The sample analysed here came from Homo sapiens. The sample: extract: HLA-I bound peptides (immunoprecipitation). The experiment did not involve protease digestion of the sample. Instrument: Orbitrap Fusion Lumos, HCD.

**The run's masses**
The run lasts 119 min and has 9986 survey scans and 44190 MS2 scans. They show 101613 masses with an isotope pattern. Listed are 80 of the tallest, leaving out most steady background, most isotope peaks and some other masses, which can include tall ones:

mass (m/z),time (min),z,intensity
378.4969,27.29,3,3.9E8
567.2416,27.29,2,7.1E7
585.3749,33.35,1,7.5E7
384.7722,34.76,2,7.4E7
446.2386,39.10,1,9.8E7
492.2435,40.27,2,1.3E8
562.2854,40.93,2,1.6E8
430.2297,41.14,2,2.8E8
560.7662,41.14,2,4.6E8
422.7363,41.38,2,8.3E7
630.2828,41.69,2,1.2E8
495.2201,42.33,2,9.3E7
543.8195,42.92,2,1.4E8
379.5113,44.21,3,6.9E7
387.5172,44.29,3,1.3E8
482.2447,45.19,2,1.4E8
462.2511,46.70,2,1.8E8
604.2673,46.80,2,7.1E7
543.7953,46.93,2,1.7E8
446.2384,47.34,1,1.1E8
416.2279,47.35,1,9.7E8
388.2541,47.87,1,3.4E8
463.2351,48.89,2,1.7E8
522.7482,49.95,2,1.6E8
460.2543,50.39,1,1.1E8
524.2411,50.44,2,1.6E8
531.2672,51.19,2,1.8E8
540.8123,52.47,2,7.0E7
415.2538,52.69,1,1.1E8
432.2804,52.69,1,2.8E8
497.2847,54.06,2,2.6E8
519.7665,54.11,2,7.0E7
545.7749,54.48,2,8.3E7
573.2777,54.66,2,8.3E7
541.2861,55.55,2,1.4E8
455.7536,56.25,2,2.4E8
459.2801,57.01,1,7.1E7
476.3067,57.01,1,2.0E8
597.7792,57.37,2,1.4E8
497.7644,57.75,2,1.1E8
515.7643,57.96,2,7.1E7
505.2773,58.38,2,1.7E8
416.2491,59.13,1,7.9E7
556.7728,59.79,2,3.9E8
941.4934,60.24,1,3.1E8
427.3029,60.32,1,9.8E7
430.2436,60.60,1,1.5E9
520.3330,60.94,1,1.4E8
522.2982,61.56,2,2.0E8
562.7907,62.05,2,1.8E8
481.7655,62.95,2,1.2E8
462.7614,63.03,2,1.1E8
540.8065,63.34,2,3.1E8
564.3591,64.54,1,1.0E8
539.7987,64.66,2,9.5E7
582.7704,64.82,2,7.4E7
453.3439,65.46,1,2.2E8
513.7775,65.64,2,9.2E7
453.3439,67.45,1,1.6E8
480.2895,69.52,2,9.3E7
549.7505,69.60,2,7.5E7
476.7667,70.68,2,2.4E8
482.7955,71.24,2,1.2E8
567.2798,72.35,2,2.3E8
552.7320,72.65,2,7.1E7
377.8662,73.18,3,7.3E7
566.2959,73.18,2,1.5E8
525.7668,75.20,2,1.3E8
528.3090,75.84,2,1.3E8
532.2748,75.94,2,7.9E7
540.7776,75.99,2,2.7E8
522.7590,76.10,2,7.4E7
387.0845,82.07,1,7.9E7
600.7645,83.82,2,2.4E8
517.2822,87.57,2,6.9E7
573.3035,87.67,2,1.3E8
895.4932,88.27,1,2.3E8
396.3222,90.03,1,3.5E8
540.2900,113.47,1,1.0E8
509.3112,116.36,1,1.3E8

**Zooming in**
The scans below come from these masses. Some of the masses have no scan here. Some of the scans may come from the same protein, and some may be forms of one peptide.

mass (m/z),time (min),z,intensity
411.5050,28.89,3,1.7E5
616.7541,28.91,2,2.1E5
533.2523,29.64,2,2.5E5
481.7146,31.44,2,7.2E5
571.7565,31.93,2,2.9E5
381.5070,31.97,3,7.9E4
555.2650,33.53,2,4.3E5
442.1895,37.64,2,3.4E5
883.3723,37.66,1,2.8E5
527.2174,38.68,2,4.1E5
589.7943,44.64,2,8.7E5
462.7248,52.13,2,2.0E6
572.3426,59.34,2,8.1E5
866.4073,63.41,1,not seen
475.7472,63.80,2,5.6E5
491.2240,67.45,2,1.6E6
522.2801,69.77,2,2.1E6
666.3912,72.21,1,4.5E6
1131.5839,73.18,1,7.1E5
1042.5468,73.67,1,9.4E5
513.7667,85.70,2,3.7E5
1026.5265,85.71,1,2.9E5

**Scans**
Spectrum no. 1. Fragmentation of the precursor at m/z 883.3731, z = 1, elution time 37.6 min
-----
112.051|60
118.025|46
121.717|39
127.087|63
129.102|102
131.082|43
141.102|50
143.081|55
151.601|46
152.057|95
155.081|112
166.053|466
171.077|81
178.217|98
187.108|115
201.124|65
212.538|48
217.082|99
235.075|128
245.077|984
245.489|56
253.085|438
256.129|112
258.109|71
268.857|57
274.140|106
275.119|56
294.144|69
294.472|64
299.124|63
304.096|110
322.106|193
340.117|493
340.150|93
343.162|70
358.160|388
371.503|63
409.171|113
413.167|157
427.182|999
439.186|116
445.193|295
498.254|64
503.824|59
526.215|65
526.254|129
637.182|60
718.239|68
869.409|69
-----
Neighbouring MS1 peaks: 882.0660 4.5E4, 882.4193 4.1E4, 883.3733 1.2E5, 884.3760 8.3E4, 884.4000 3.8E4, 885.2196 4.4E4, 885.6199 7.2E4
Identified fragments: y1 166.053, int SV 187.108, int IS 201.124, a2 217.082, y2-H2O 235.075, b2 245.077, y2 253.085, int SVS-H2O 256.129, int SVS 274.140, y3-H2O 322.106, y3 340.117, b3 358.160, b4-H2O 427.182, y4 439.186, b4 445.193, y5 526.215, b5-H2O 526.254
Candidate: DEISVSSM(ox) (confident, 99%)
Source protein: A-kinase anchor protein 9 (AKAP9, Q99996)

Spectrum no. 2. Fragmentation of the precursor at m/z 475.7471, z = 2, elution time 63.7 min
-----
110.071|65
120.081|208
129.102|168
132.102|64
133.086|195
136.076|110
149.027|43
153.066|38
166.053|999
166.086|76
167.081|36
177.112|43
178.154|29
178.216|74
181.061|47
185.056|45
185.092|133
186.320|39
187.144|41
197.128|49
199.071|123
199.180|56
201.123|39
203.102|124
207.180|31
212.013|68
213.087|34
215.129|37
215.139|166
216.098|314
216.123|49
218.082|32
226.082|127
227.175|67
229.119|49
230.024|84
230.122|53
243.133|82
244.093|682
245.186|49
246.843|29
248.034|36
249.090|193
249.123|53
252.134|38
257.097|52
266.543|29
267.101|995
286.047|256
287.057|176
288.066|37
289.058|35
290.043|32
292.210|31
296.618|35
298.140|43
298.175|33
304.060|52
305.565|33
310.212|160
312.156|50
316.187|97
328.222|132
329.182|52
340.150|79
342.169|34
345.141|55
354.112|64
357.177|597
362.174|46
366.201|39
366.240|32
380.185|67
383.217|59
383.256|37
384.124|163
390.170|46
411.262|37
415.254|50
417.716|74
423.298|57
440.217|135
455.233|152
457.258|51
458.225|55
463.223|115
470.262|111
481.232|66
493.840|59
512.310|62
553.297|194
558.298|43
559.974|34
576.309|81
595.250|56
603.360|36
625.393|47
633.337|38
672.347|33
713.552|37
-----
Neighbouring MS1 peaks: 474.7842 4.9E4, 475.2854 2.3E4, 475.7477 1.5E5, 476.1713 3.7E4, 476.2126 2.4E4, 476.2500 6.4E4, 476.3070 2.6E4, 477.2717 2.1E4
Identified fragments: y1 166.053, int IT-CO 187.144, int IT-H2O 197.128, int LI-CO 199.180, y2-CH4SO 203.102, int IT 215.139, a2 216.098, b2-H2O 226.082, int LI 227.175, int EL 243.133, b2 244.093, y2-H2O 249.090, y2 267.101, int LIT-H2O 310.212, y3-CH4SO 316.187, int LIT 328.222, a3 329.182, b3-NH3 340.150, b3 357.177, y3-H2O 362.174, y3 380.185, y4-H2O 463.223, b4 470.262, y4 481.232, b5-H2O 553.297, y5-H2O 576.309
Candidate: NELITITM(ox) (confident, 99%)
Source protein: Solute carrier family 15 member 1 (SLC15A1, P46059)

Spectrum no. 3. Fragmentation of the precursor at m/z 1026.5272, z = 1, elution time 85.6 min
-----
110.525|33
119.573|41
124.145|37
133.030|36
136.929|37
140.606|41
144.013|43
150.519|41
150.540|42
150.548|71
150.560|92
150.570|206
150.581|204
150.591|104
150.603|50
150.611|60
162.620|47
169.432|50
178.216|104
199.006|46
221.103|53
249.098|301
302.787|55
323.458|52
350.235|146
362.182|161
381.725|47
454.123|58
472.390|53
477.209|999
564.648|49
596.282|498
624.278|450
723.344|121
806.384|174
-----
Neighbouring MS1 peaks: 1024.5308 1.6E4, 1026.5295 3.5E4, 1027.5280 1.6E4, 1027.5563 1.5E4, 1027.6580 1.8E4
Identified fragments: a2 221.103, b2 249.098, b3 362.182, b4 477.209, a5 596.282, b5 624.278, b6 723.344, b7-H2O 806.384
Candidate: (pyro)-QHIDFVTAI (confident, 99%)
Source protein: WD repeat-containing protein 44 (WDR44, Q5JSH3)

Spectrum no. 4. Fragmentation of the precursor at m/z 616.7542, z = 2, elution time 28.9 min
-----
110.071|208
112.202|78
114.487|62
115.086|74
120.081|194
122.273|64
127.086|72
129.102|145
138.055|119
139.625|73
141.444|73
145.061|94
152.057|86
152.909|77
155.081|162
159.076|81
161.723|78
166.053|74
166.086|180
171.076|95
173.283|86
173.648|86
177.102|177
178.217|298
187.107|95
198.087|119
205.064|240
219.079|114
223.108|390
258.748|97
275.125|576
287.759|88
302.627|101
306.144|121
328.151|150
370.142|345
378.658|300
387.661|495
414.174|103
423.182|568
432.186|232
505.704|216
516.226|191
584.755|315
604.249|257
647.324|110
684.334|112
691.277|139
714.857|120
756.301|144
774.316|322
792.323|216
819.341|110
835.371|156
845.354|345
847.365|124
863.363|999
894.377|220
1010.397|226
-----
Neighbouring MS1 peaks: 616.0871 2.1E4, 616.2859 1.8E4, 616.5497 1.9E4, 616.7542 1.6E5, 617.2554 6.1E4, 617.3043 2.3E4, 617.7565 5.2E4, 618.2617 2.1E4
Identified fragments: imm. H 110.071, imm. F 120.081, y1 166.086, int M(ox)G 205.064, int AM(ox) 219.079, y2 223.108, b2 275.125, b5^2 302.627, y3-CH4SO 306.144, b3-H2O 328.151, y3 370.142, b7-H2O^2 387.661, b8-H2O^2 423.182, b8^2 432.186, b9^2 505.704, prec-CH4SO^2 584.755, b5 604.249, b6 691.277, b7-H2O 774.316, b7 792.323, a8 835.371, b8-H2O 845.354, b8 863.363, y9-CH4SO 894.377, b9 1010.397
Candidate: HHAEESTAM(ox)GF (confident, 99%)
Source protein: Histone deacetylase 5 (HDAC5, Q9UQL6) (or a close relative)

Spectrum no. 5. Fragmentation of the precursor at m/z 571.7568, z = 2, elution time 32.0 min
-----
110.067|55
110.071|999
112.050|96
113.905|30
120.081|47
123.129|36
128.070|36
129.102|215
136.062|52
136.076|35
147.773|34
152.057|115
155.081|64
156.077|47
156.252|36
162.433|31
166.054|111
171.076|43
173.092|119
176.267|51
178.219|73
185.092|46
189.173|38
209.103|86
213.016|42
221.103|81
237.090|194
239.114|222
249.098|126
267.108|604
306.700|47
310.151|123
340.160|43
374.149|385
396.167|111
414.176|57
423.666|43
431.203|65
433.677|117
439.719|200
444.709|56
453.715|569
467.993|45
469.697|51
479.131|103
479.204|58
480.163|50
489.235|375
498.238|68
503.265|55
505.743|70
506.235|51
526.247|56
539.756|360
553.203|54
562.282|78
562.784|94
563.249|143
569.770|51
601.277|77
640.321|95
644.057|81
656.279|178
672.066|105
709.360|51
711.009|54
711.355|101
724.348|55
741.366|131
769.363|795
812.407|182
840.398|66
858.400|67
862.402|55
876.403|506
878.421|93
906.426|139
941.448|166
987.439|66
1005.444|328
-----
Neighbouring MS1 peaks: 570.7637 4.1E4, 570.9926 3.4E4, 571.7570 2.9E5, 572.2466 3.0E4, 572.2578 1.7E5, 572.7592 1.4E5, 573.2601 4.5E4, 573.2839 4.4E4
Identified fragments: imm. H 110.071, imm. F 120.081, y1 166.054, y2-CH4SO 173.092, int HA 209.103, y2 237.090, a2 239.114, b2-H2O 249.098, b2 267.108, y3-CH4SO 310.151, y3 374.149, b3-H2O 396.167, b3 414.176, b7-H2O^2 444.709, b7^2 453.715, b8^2 489.235, int FQNL 503.265, prec-CH4SO^2 539.756, prec-NH3^2 563.249, y5 601.277, b5 656.279, a6 741.366, b6 769.363, y7-CH4SO 812.407, y7 876.403, a7 878.421, b7 906.426, y8-CH4SO 941.448, y8-H2O 987.439, y8 1005.444
Candidate: HEFQNLHAM(ox) (confident, 99%)
Source protein: Glycogen [starch] synthase, liver (GYS2, P54840)

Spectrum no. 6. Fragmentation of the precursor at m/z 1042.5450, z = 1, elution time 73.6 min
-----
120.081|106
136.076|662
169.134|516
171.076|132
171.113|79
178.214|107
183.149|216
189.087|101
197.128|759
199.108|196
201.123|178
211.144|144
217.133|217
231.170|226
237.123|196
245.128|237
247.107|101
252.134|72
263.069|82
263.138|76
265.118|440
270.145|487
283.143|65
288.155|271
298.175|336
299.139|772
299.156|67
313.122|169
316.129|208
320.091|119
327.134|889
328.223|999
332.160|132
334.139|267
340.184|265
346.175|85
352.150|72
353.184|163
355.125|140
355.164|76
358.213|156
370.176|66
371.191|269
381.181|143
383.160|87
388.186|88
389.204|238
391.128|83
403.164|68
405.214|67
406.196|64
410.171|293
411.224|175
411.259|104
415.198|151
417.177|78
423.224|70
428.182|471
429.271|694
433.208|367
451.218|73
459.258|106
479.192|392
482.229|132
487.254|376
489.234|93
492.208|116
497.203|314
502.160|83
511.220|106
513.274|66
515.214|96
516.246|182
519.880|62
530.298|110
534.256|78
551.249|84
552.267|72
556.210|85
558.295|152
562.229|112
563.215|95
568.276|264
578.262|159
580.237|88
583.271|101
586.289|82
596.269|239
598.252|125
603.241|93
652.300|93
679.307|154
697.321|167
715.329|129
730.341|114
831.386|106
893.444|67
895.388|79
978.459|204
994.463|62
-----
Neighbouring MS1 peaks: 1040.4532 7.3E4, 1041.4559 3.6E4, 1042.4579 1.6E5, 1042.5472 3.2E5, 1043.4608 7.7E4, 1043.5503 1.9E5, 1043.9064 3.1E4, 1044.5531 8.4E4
Identified fragments: imm. Y 136.076, y2 231.170, int TSV-H2O 270.145, int TSV 288.155, int VTP 298.175, a2 299.139, b2 327.134, y3 328.223, int YTS-H2O 334.139, int YTS 352.150, int TSVT 389.204, y4-H2O 411.259, b3 428.182, y4 429.271, int YTSV 451.218, b4-H2O 497.203, b4 515.214, b5-H2O 596.269, b6-H2O 697.321, b6 715.329, b8-H2O 893.444
Candidate: YYTSVTPVL (confident, 99%)
Source protein: Polypyrimidine tract-binding protein 1 (PTBP1, P26599)

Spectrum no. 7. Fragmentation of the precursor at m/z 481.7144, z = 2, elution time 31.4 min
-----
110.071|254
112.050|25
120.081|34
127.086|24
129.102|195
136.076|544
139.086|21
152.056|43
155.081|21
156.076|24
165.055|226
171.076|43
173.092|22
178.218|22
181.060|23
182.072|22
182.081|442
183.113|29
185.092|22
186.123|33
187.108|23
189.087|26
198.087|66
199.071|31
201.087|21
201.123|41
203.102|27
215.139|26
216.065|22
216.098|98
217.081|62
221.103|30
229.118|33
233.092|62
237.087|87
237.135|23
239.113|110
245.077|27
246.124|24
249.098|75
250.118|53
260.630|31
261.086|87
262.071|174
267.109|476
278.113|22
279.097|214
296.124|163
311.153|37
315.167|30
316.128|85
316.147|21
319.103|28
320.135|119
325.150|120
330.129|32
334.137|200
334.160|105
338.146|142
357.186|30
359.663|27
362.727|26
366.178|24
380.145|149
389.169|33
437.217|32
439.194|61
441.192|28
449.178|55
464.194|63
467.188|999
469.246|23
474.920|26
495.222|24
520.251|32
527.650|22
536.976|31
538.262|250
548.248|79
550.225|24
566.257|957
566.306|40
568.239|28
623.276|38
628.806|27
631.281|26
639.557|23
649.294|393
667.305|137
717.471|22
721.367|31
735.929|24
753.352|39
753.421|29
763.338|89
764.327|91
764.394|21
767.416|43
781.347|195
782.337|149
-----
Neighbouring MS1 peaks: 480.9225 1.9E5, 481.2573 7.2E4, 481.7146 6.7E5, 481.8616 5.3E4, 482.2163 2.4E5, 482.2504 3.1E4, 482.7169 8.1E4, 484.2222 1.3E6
Identified fragments: imm. H 110.071, imm. Y 136.076, int EA-CO 173.092, y1 182.081, int VT-H2O 183.113, int TN-H2O 198.087, int EA 201.087, int VT 201.123, int TN 216.098, int EV 229.118, a2 239.113, b2-H2O 249.098, b2 267.109, y2-H2O 278.113, y2-NH3 279.097, y2 296.124, int VTN 315.167, b3-H2O 320.135, b6-H2O^2 325.150, int EAE 330.129, b6^2 334.160, b3 338.146, y3-NH3 380.145, a4 439.194, b4-H2O 449.178, b4 467.188, a5 538.262, b5-H2O 548.248, b5 566.257, b6-H2O 649.294, b6 667.305, a7 753.352, b7-H2O 763.338, b7-NH3 764.327, b7 781.347
Candidate: HEAEVTNY (confident, 99%)
Source protein: A-kinase anchor protein 9 (AKAP9, Q99996)

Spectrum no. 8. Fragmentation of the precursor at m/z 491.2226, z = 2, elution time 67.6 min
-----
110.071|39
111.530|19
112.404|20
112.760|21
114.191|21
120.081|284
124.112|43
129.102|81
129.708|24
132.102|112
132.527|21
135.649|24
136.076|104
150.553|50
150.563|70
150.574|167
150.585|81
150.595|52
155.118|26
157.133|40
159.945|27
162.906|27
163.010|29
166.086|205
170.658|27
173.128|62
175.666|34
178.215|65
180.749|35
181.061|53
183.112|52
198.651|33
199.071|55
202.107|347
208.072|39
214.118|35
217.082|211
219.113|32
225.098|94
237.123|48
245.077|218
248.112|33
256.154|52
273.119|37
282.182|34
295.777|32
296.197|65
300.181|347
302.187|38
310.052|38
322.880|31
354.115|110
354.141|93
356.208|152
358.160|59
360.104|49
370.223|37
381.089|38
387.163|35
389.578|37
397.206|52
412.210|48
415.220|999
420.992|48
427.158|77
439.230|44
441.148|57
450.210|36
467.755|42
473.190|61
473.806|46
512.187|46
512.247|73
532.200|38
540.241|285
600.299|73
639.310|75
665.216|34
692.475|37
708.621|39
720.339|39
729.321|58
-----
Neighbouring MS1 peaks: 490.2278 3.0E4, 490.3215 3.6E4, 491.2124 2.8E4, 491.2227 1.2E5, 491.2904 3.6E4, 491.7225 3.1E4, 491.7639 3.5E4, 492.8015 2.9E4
Identified fragments: no ion series assigned
Candidate: unknown

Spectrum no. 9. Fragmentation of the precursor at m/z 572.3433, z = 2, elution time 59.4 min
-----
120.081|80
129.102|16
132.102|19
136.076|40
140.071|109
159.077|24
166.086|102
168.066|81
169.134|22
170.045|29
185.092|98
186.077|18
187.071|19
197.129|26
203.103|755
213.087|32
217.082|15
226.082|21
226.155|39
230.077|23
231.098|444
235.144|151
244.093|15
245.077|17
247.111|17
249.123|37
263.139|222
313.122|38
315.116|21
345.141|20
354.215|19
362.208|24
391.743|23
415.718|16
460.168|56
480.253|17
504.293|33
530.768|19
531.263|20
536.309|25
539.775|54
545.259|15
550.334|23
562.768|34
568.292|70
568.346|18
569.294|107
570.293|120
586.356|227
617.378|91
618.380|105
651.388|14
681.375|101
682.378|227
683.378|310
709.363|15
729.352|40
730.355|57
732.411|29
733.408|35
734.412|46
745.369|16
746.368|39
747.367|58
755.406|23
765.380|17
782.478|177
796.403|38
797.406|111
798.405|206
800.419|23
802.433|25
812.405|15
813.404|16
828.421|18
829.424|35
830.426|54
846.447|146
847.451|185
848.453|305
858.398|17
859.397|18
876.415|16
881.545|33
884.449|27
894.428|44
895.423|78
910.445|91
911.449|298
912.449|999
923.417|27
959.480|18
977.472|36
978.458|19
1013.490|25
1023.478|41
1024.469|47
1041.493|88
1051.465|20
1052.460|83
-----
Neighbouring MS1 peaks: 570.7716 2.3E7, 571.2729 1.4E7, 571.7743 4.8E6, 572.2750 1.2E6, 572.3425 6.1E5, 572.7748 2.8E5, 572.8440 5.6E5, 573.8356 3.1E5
Identified fragments: y1 132.102, imm. Y 136.076, a2 235.144, b2 263.139, b3 362.208, y7^2 391.743, y5-H2O 568.346, y5 586.356, y7 782.478, y8 881.545
Candidate: VYVPVPKQTI (probable, 90%)
Source protein: RNA-binding protein 34 (RBM34, P42696)

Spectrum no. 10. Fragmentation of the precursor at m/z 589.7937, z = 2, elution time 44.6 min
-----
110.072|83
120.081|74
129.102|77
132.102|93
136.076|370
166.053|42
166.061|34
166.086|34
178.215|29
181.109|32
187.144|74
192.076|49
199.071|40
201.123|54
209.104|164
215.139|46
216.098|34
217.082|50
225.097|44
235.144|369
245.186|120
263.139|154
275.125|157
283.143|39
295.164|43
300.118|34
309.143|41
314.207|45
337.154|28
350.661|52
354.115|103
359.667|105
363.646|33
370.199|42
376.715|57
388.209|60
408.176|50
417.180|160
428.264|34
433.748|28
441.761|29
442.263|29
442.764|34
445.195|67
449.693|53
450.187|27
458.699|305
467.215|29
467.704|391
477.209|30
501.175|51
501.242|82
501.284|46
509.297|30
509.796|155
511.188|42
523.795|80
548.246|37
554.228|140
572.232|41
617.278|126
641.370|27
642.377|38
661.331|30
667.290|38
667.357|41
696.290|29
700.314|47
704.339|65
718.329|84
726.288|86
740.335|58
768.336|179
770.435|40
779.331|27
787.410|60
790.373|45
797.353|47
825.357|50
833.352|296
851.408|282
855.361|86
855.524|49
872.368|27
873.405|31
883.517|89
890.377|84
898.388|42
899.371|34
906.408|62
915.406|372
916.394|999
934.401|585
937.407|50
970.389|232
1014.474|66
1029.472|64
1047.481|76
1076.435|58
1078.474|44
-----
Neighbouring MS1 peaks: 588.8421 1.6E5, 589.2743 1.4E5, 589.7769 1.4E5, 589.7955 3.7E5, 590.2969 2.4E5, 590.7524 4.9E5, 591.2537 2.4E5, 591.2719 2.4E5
Identified fragments: imm. H 110.072, y1 132.102, int TI-CO 187.144, int DT-H2O 199.071, int TI 215.139, int DT 217.082, y2 245.186, b2 275.125, b5^2 309.143, b6-H2O^2 350.661, b6^2 359.667, b3-H2O 370.199, b3 388.209, b7-H2O^2 408.176, b7^2 417.180, b8-H2O^2 458.699, b8^2 467.704, b5 617.278, b6-H2O 700.314, b6 718.329, b7 833.352, a8 906.408, b8-H2O 916.394, b8 934.401, b9-H2O 1029.472, b9 1047.481
Candidate: HHINDTDTIL (confident, 99%)
Source protein: Neutral amino acid transporter 9 (SLC38A9, Q8NBW4)
Probable co-eluting peptide: NEM(ox)ELAHSSF (2+, m/z 590.75): y1 166.086, y4 477.209, y5 548.246, y6 661.331, y7 790.373, y8 937.407

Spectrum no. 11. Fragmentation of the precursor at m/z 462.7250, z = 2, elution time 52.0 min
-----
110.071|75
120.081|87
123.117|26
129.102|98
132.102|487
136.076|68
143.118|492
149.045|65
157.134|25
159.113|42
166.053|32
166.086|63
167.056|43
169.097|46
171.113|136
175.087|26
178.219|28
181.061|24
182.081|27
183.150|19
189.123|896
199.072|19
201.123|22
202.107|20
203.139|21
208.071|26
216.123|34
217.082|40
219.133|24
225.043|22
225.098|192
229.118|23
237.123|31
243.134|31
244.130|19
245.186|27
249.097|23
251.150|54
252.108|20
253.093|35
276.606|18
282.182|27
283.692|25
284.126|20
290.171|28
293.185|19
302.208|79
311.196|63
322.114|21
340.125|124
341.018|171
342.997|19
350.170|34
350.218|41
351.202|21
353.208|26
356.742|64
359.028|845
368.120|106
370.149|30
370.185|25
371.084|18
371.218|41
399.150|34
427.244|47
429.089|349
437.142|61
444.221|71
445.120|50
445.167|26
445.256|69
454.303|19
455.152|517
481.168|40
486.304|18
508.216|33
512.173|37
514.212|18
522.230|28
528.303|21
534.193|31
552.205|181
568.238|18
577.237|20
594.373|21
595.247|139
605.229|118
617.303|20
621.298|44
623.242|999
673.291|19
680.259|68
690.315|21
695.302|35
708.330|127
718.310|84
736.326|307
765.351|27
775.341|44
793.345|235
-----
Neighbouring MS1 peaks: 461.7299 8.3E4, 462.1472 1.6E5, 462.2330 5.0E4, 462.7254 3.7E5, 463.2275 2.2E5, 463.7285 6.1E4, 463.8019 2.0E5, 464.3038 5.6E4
Identified fragments: imm. H 110.071, y1 132.102, int PA 169.097, y2-H2O 171.113, y2 189.123, b2 225.098, int HD 253.093, b5^2 276.606, int PAL 282.182, int DPA 284.126, y3 302.208, b3-H2O 322.114, b3 340.125, int HDD 368.120, int DDPA 399.150, b4-H2O 437.142, b4 455.152, b5-H2O 534.193, b5 552.205, a6 595.247, b6-H2O 605.229, b6 623.242, a7 708.330, b7-H2O 718.310, b7 736.326, a8 765.351, b8-H2O 775.341, b8 793.345
Candidate: SHDDPALGL (confident, 99%)
Source protein: Laminin subunit beta-2 (LAMB2, P55268)

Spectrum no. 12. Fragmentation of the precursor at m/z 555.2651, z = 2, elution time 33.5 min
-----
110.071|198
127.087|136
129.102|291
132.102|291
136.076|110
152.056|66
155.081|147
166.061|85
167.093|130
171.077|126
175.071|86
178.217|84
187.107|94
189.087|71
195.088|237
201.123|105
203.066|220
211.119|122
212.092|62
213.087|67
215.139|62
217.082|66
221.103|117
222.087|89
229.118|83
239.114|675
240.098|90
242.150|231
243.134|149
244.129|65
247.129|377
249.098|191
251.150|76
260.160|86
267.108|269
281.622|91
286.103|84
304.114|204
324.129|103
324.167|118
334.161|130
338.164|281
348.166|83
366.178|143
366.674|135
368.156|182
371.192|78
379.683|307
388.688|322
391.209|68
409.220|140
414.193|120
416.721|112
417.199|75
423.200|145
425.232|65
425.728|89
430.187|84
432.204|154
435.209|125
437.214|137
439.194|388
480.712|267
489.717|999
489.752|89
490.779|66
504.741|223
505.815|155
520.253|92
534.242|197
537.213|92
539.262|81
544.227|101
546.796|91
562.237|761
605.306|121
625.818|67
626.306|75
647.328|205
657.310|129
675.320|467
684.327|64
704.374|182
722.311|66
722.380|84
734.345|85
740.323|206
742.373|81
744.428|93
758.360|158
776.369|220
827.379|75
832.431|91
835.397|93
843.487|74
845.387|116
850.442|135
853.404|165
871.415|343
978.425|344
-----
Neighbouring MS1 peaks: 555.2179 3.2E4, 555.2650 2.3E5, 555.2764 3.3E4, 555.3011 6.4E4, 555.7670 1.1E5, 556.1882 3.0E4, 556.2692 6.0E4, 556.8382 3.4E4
Identified fragments: imm. H 110.071, y1 132.102, int GH-CO 167.093, int TS-H2O 171.077, int SD-CO 175.071, int TS 189.087, int GH 195.088, int SD 203.066, a2 211.119, int IT 215.139, b2-H2O 221.103, y2-H2O 229.118, b2 239.114, y2 247.129, int HI 251.150, b5^2 281.622, int TSD-H2O 286.103, int TSD 304.114, int HEG 324.129, y3 334.161, b6^2 338.164, b3 368.156, b7-H2O^2 379.683, b7^2 388.688, int GHIT 409.220, y4-H2O 417.199, b8-H2O^2 423.200, b8^2 432.204, y4 435.209, int EGHI 437.214, b9-H2O^2 480.712, b9^2 489.717, y9^2 504.741, a5 534.242, b5-H2O 544.227, b5 562.237, a6 647.328, b6-H2O 657.310, b6 675.320, y7 742.373, b7-H2O 758.360, b7 776.369, b8-H2O 845.387, y8-H2O 853.404, y8 871.415, b9 978.425
Candidate: THEGHITSDL (confident, 99%)
Source protein: V-type proton ATPase subunit S1 (ATP6AP1, Q15904)
Probable co-eluting peptide: EHVKEVQQL (2+, m/z 555.30): y2 260.160, b2 267.108, b3 366.178, b6 722.380, y6 744.428, b7 850.442

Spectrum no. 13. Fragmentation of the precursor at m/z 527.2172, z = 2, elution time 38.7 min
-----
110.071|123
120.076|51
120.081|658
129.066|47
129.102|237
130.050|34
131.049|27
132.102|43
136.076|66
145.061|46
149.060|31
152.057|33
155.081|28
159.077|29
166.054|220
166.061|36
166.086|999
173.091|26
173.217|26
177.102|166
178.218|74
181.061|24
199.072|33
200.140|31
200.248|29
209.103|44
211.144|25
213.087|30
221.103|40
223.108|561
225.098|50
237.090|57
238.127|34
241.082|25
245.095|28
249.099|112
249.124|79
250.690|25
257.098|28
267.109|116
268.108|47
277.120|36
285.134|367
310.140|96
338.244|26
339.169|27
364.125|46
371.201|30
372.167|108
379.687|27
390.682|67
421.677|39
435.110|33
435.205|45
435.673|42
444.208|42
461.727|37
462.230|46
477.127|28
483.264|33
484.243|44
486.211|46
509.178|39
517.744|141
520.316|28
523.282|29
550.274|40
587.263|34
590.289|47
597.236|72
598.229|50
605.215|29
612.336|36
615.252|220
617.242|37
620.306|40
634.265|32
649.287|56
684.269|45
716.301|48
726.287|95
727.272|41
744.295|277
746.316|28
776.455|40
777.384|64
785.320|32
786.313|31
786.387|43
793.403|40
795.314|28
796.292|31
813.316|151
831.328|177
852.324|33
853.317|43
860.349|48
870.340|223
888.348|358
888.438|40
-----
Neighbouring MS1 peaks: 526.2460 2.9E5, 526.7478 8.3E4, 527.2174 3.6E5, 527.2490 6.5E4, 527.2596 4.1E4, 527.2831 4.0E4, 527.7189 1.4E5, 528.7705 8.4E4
Identified fragments: imm. H 110.071, imm. F 120.081, int SG 145.061, y1 166.086, y2 223.108, int HS 225.098, b2 285.134, y3 310.140, b3 372.167, b8-H2O^2 435.673, b4 486.211, b5-H2O 597.236, b5-NH3 598.229, b5 615.252, a6 716.301, b6-H2O 726.287, b6-NH3 727.272, b6 744.295, b7-H2O 813.316, b7 831.328, a8 860.349, b8-H2O 870.340, b8 888.348
Candidate: FHSNEESGF (confident, 99%)
Source protein: A-kinase anchor protein 9 (AKAP9, Q99996)

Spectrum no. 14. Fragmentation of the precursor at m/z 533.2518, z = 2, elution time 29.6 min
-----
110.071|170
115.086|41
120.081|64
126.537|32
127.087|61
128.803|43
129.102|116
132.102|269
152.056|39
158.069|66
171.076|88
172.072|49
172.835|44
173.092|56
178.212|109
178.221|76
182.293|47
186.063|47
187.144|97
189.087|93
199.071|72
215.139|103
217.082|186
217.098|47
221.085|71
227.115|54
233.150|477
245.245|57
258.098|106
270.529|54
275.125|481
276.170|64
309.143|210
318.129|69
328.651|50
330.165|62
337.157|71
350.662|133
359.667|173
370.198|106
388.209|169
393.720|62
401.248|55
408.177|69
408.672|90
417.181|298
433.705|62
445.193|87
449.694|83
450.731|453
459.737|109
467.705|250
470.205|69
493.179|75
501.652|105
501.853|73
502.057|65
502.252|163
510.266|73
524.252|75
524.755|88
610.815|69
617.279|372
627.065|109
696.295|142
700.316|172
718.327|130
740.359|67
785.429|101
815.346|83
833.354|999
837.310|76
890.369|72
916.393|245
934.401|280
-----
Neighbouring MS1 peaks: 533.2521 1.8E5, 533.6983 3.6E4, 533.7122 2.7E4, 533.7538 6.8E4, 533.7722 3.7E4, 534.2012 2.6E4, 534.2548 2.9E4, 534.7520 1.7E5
Compared with scan 10, this peptide measures about 113.08 Da lighter. The peaks in common include scan 10's b5^2, b6, b6^2, b7, b7^2, b8, b8^2 and y1.
Identified fragments: imm. H 110.071, y1 132.102, int DT-CO 189.087, int DT-H2O 199.071, y2-H2O 215.139, int DT 217.082, y2 233.150, b2 275.125, b5^2 309.143, int TDT 318.129, y3-H2O 330.165, b6-H2O^2 350.662, b6^2 359.667, b3-H2O 370.198, b3 388.209, b7-H2O^2 408.177, b7^2 417.181, b8^2 467.705, b4 502.252, prec-H2O^2 524.252, prec-H2O^2 iso1 524.755, b5 617.279, b6-H2O 700.316, b6 718.327, b7-H2O 815.346, b7 833.354, b8-H2O 916.393, b8 934.401
Candidate: HHINDTDTI (confident, 99%)
Source protein: Neutral amino acid transporter 9 (SLC38A9, Q8NBW4)

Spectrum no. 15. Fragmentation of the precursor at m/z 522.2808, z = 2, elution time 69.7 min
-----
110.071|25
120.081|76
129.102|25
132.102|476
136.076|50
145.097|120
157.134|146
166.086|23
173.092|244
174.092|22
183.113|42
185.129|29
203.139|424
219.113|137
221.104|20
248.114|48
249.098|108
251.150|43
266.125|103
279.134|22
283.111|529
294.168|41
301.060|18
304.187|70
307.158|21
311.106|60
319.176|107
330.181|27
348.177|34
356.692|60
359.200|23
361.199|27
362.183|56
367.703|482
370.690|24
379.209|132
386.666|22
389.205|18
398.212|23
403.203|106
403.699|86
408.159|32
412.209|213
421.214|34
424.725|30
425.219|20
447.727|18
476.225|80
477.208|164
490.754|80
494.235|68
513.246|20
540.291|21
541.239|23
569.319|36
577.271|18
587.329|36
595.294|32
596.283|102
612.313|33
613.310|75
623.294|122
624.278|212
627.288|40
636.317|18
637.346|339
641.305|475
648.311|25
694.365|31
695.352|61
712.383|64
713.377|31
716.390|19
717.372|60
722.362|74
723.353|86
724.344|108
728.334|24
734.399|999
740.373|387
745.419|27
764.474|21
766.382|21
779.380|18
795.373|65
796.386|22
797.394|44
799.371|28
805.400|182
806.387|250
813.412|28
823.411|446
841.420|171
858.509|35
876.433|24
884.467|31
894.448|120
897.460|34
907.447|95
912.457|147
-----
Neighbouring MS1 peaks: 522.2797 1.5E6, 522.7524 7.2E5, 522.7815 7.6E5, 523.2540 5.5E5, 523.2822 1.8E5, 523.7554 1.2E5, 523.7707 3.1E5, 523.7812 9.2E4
Compared with scan 3, this peptide measures about 17.03 Da heavier. Shifted by that mass: scan 3's b2 to 266.125, b3 to 379.209, b4 to 494.235, b5 to 641.305, b6 to 740.373.
Identified fragments: imm. H 110.071, imm. F 120.081, y1 132.102, int TA-CO 145.097, int TA 173.092, y2-H2O 185.129, y2 203.139, b2-H2O 248.114, b2-NH3 249.098, int HI 251.150, b2 266.125, y3 304.187, b3-H2O 361.199, b3-NH3 362.183, b6^2 370.690, b3 379.209, b7-H2O^2 412.209, b7^2 421.214, b8-H2O^2 447.727, b4-H2O 476.225, b4-NH3 477.208, b4 494.235, int HIDF 513.246, a5 613.310, b5-H2O 623.294, b5-NH3 624.278, b5 641.305, a6 712.383, b6-H2O 722.362, b6-NH3 723.353, b6 740.373, b7-H2O 823.411, b7 841.420, a8 884.467, b8-H2O 894.448, b8 912.457
Candidate: QHIDFVTAI (confident, 99%)
Source protein: WD repeat-containing protein 44 (WDR44, Q5JSH3)

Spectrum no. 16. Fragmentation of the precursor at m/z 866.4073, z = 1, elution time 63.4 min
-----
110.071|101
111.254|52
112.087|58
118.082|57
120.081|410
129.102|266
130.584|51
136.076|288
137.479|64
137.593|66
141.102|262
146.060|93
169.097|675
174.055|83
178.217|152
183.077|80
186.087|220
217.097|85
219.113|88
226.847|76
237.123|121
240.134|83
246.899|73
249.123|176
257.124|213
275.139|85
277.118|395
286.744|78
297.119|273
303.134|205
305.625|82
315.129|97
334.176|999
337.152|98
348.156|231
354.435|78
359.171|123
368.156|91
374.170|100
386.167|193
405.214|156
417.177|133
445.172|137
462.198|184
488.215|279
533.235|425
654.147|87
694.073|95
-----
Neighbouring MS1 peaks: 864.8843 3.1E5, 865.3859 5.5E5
Identified fragments: imm. F 120.081, y2-H2O 219.113, y2 237.123, int APA 240.134, a2 249.123, int ANA 257.124, b2 277.118, int EAN-H2O 297.119, int EAN 315.129, y3 334.176, b3 348.156, int EANA 386.167, y4 405.214, b4-NH3 445.172, b4 462.198, b5 533.235
Candidate: FEANAPAF (confident, 99%)
Source protein: Synaptojanin-1 (SYNJ1, O43426)

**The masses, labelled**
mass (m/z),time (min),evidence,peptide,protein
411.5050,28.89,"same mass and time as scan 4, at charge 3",HHAEESTAM(ox)GF,HDAC5 (or a close relative)
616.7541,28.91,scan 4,HHAEESTAM(ox)GF,HDAC5 (or a close relative)
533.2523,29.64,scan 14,HHINDTDTI,SLC38A9
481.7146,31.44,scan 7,HEAEVTNY,AKAP9
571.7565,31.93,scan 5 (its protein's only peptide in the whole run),HEFQNLHAM(ox),GYS2 (rests on one peptide)
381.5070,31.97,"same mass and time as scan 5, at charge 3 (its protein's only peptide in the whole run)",HEFQNLHAM(ox),GYS2 (rests on one peptide)
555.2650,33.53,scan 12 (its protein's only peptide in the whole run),THEGHITSDL,ATP6AP1 (rests on one peptide)
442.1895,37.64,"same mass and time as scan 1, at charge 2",DEISVSSM(ox),AKAP9
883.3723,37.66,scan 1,DEISVSSM(ox),AKAP9
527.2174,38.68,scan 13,FHSNEESGF,AKAP9
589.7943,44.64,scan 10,HHINDTDTIL,SLC38A9
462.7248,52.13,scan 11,SHDDPALGL,LAMB2
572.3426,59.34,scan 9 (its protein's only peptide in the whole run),VYVPVPKQTI,RBM34 (rests on one peptide)
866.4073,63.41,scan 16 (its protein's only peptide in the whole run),FEANAPAF,SYNJ1 (rests on one peptide)
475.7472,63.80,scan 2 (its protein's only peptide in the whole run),NELITITM(ox),SLC15A1 (rests on one peptide)
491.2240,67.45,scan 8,no label,-
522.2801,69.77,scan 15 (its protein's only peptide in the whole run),QHIDFVTAI,WDR44 (rests on one peptide)
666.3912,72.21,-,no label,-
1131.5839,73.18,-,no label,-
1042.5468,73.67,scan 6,YYTSVTPVL,PTBP1
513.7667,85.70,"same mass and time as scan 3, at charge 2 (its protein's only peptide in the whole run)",(pyro)-QHIDFVTAI,WDR44 (rests on one peptide)
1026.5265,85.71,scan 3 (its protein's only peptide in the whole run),(pyro)-QHIDFVTAI,WDR44 (rests on one peptide)

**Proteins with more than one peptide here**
- Scans 1, 7 and 13: 3 peptides of A-kinase anchor protein 9 (AKAP9, Q99996). These scans cover residues 589-596, 1567-1574 and 2679-2687 of its 3907 residues.
- Scans 10 and 14: 2 peptides of Neutral amino acid transporter 9 (SLC38A9, Q8NBW4). These scans cover residues 236-245 of its 561 residues.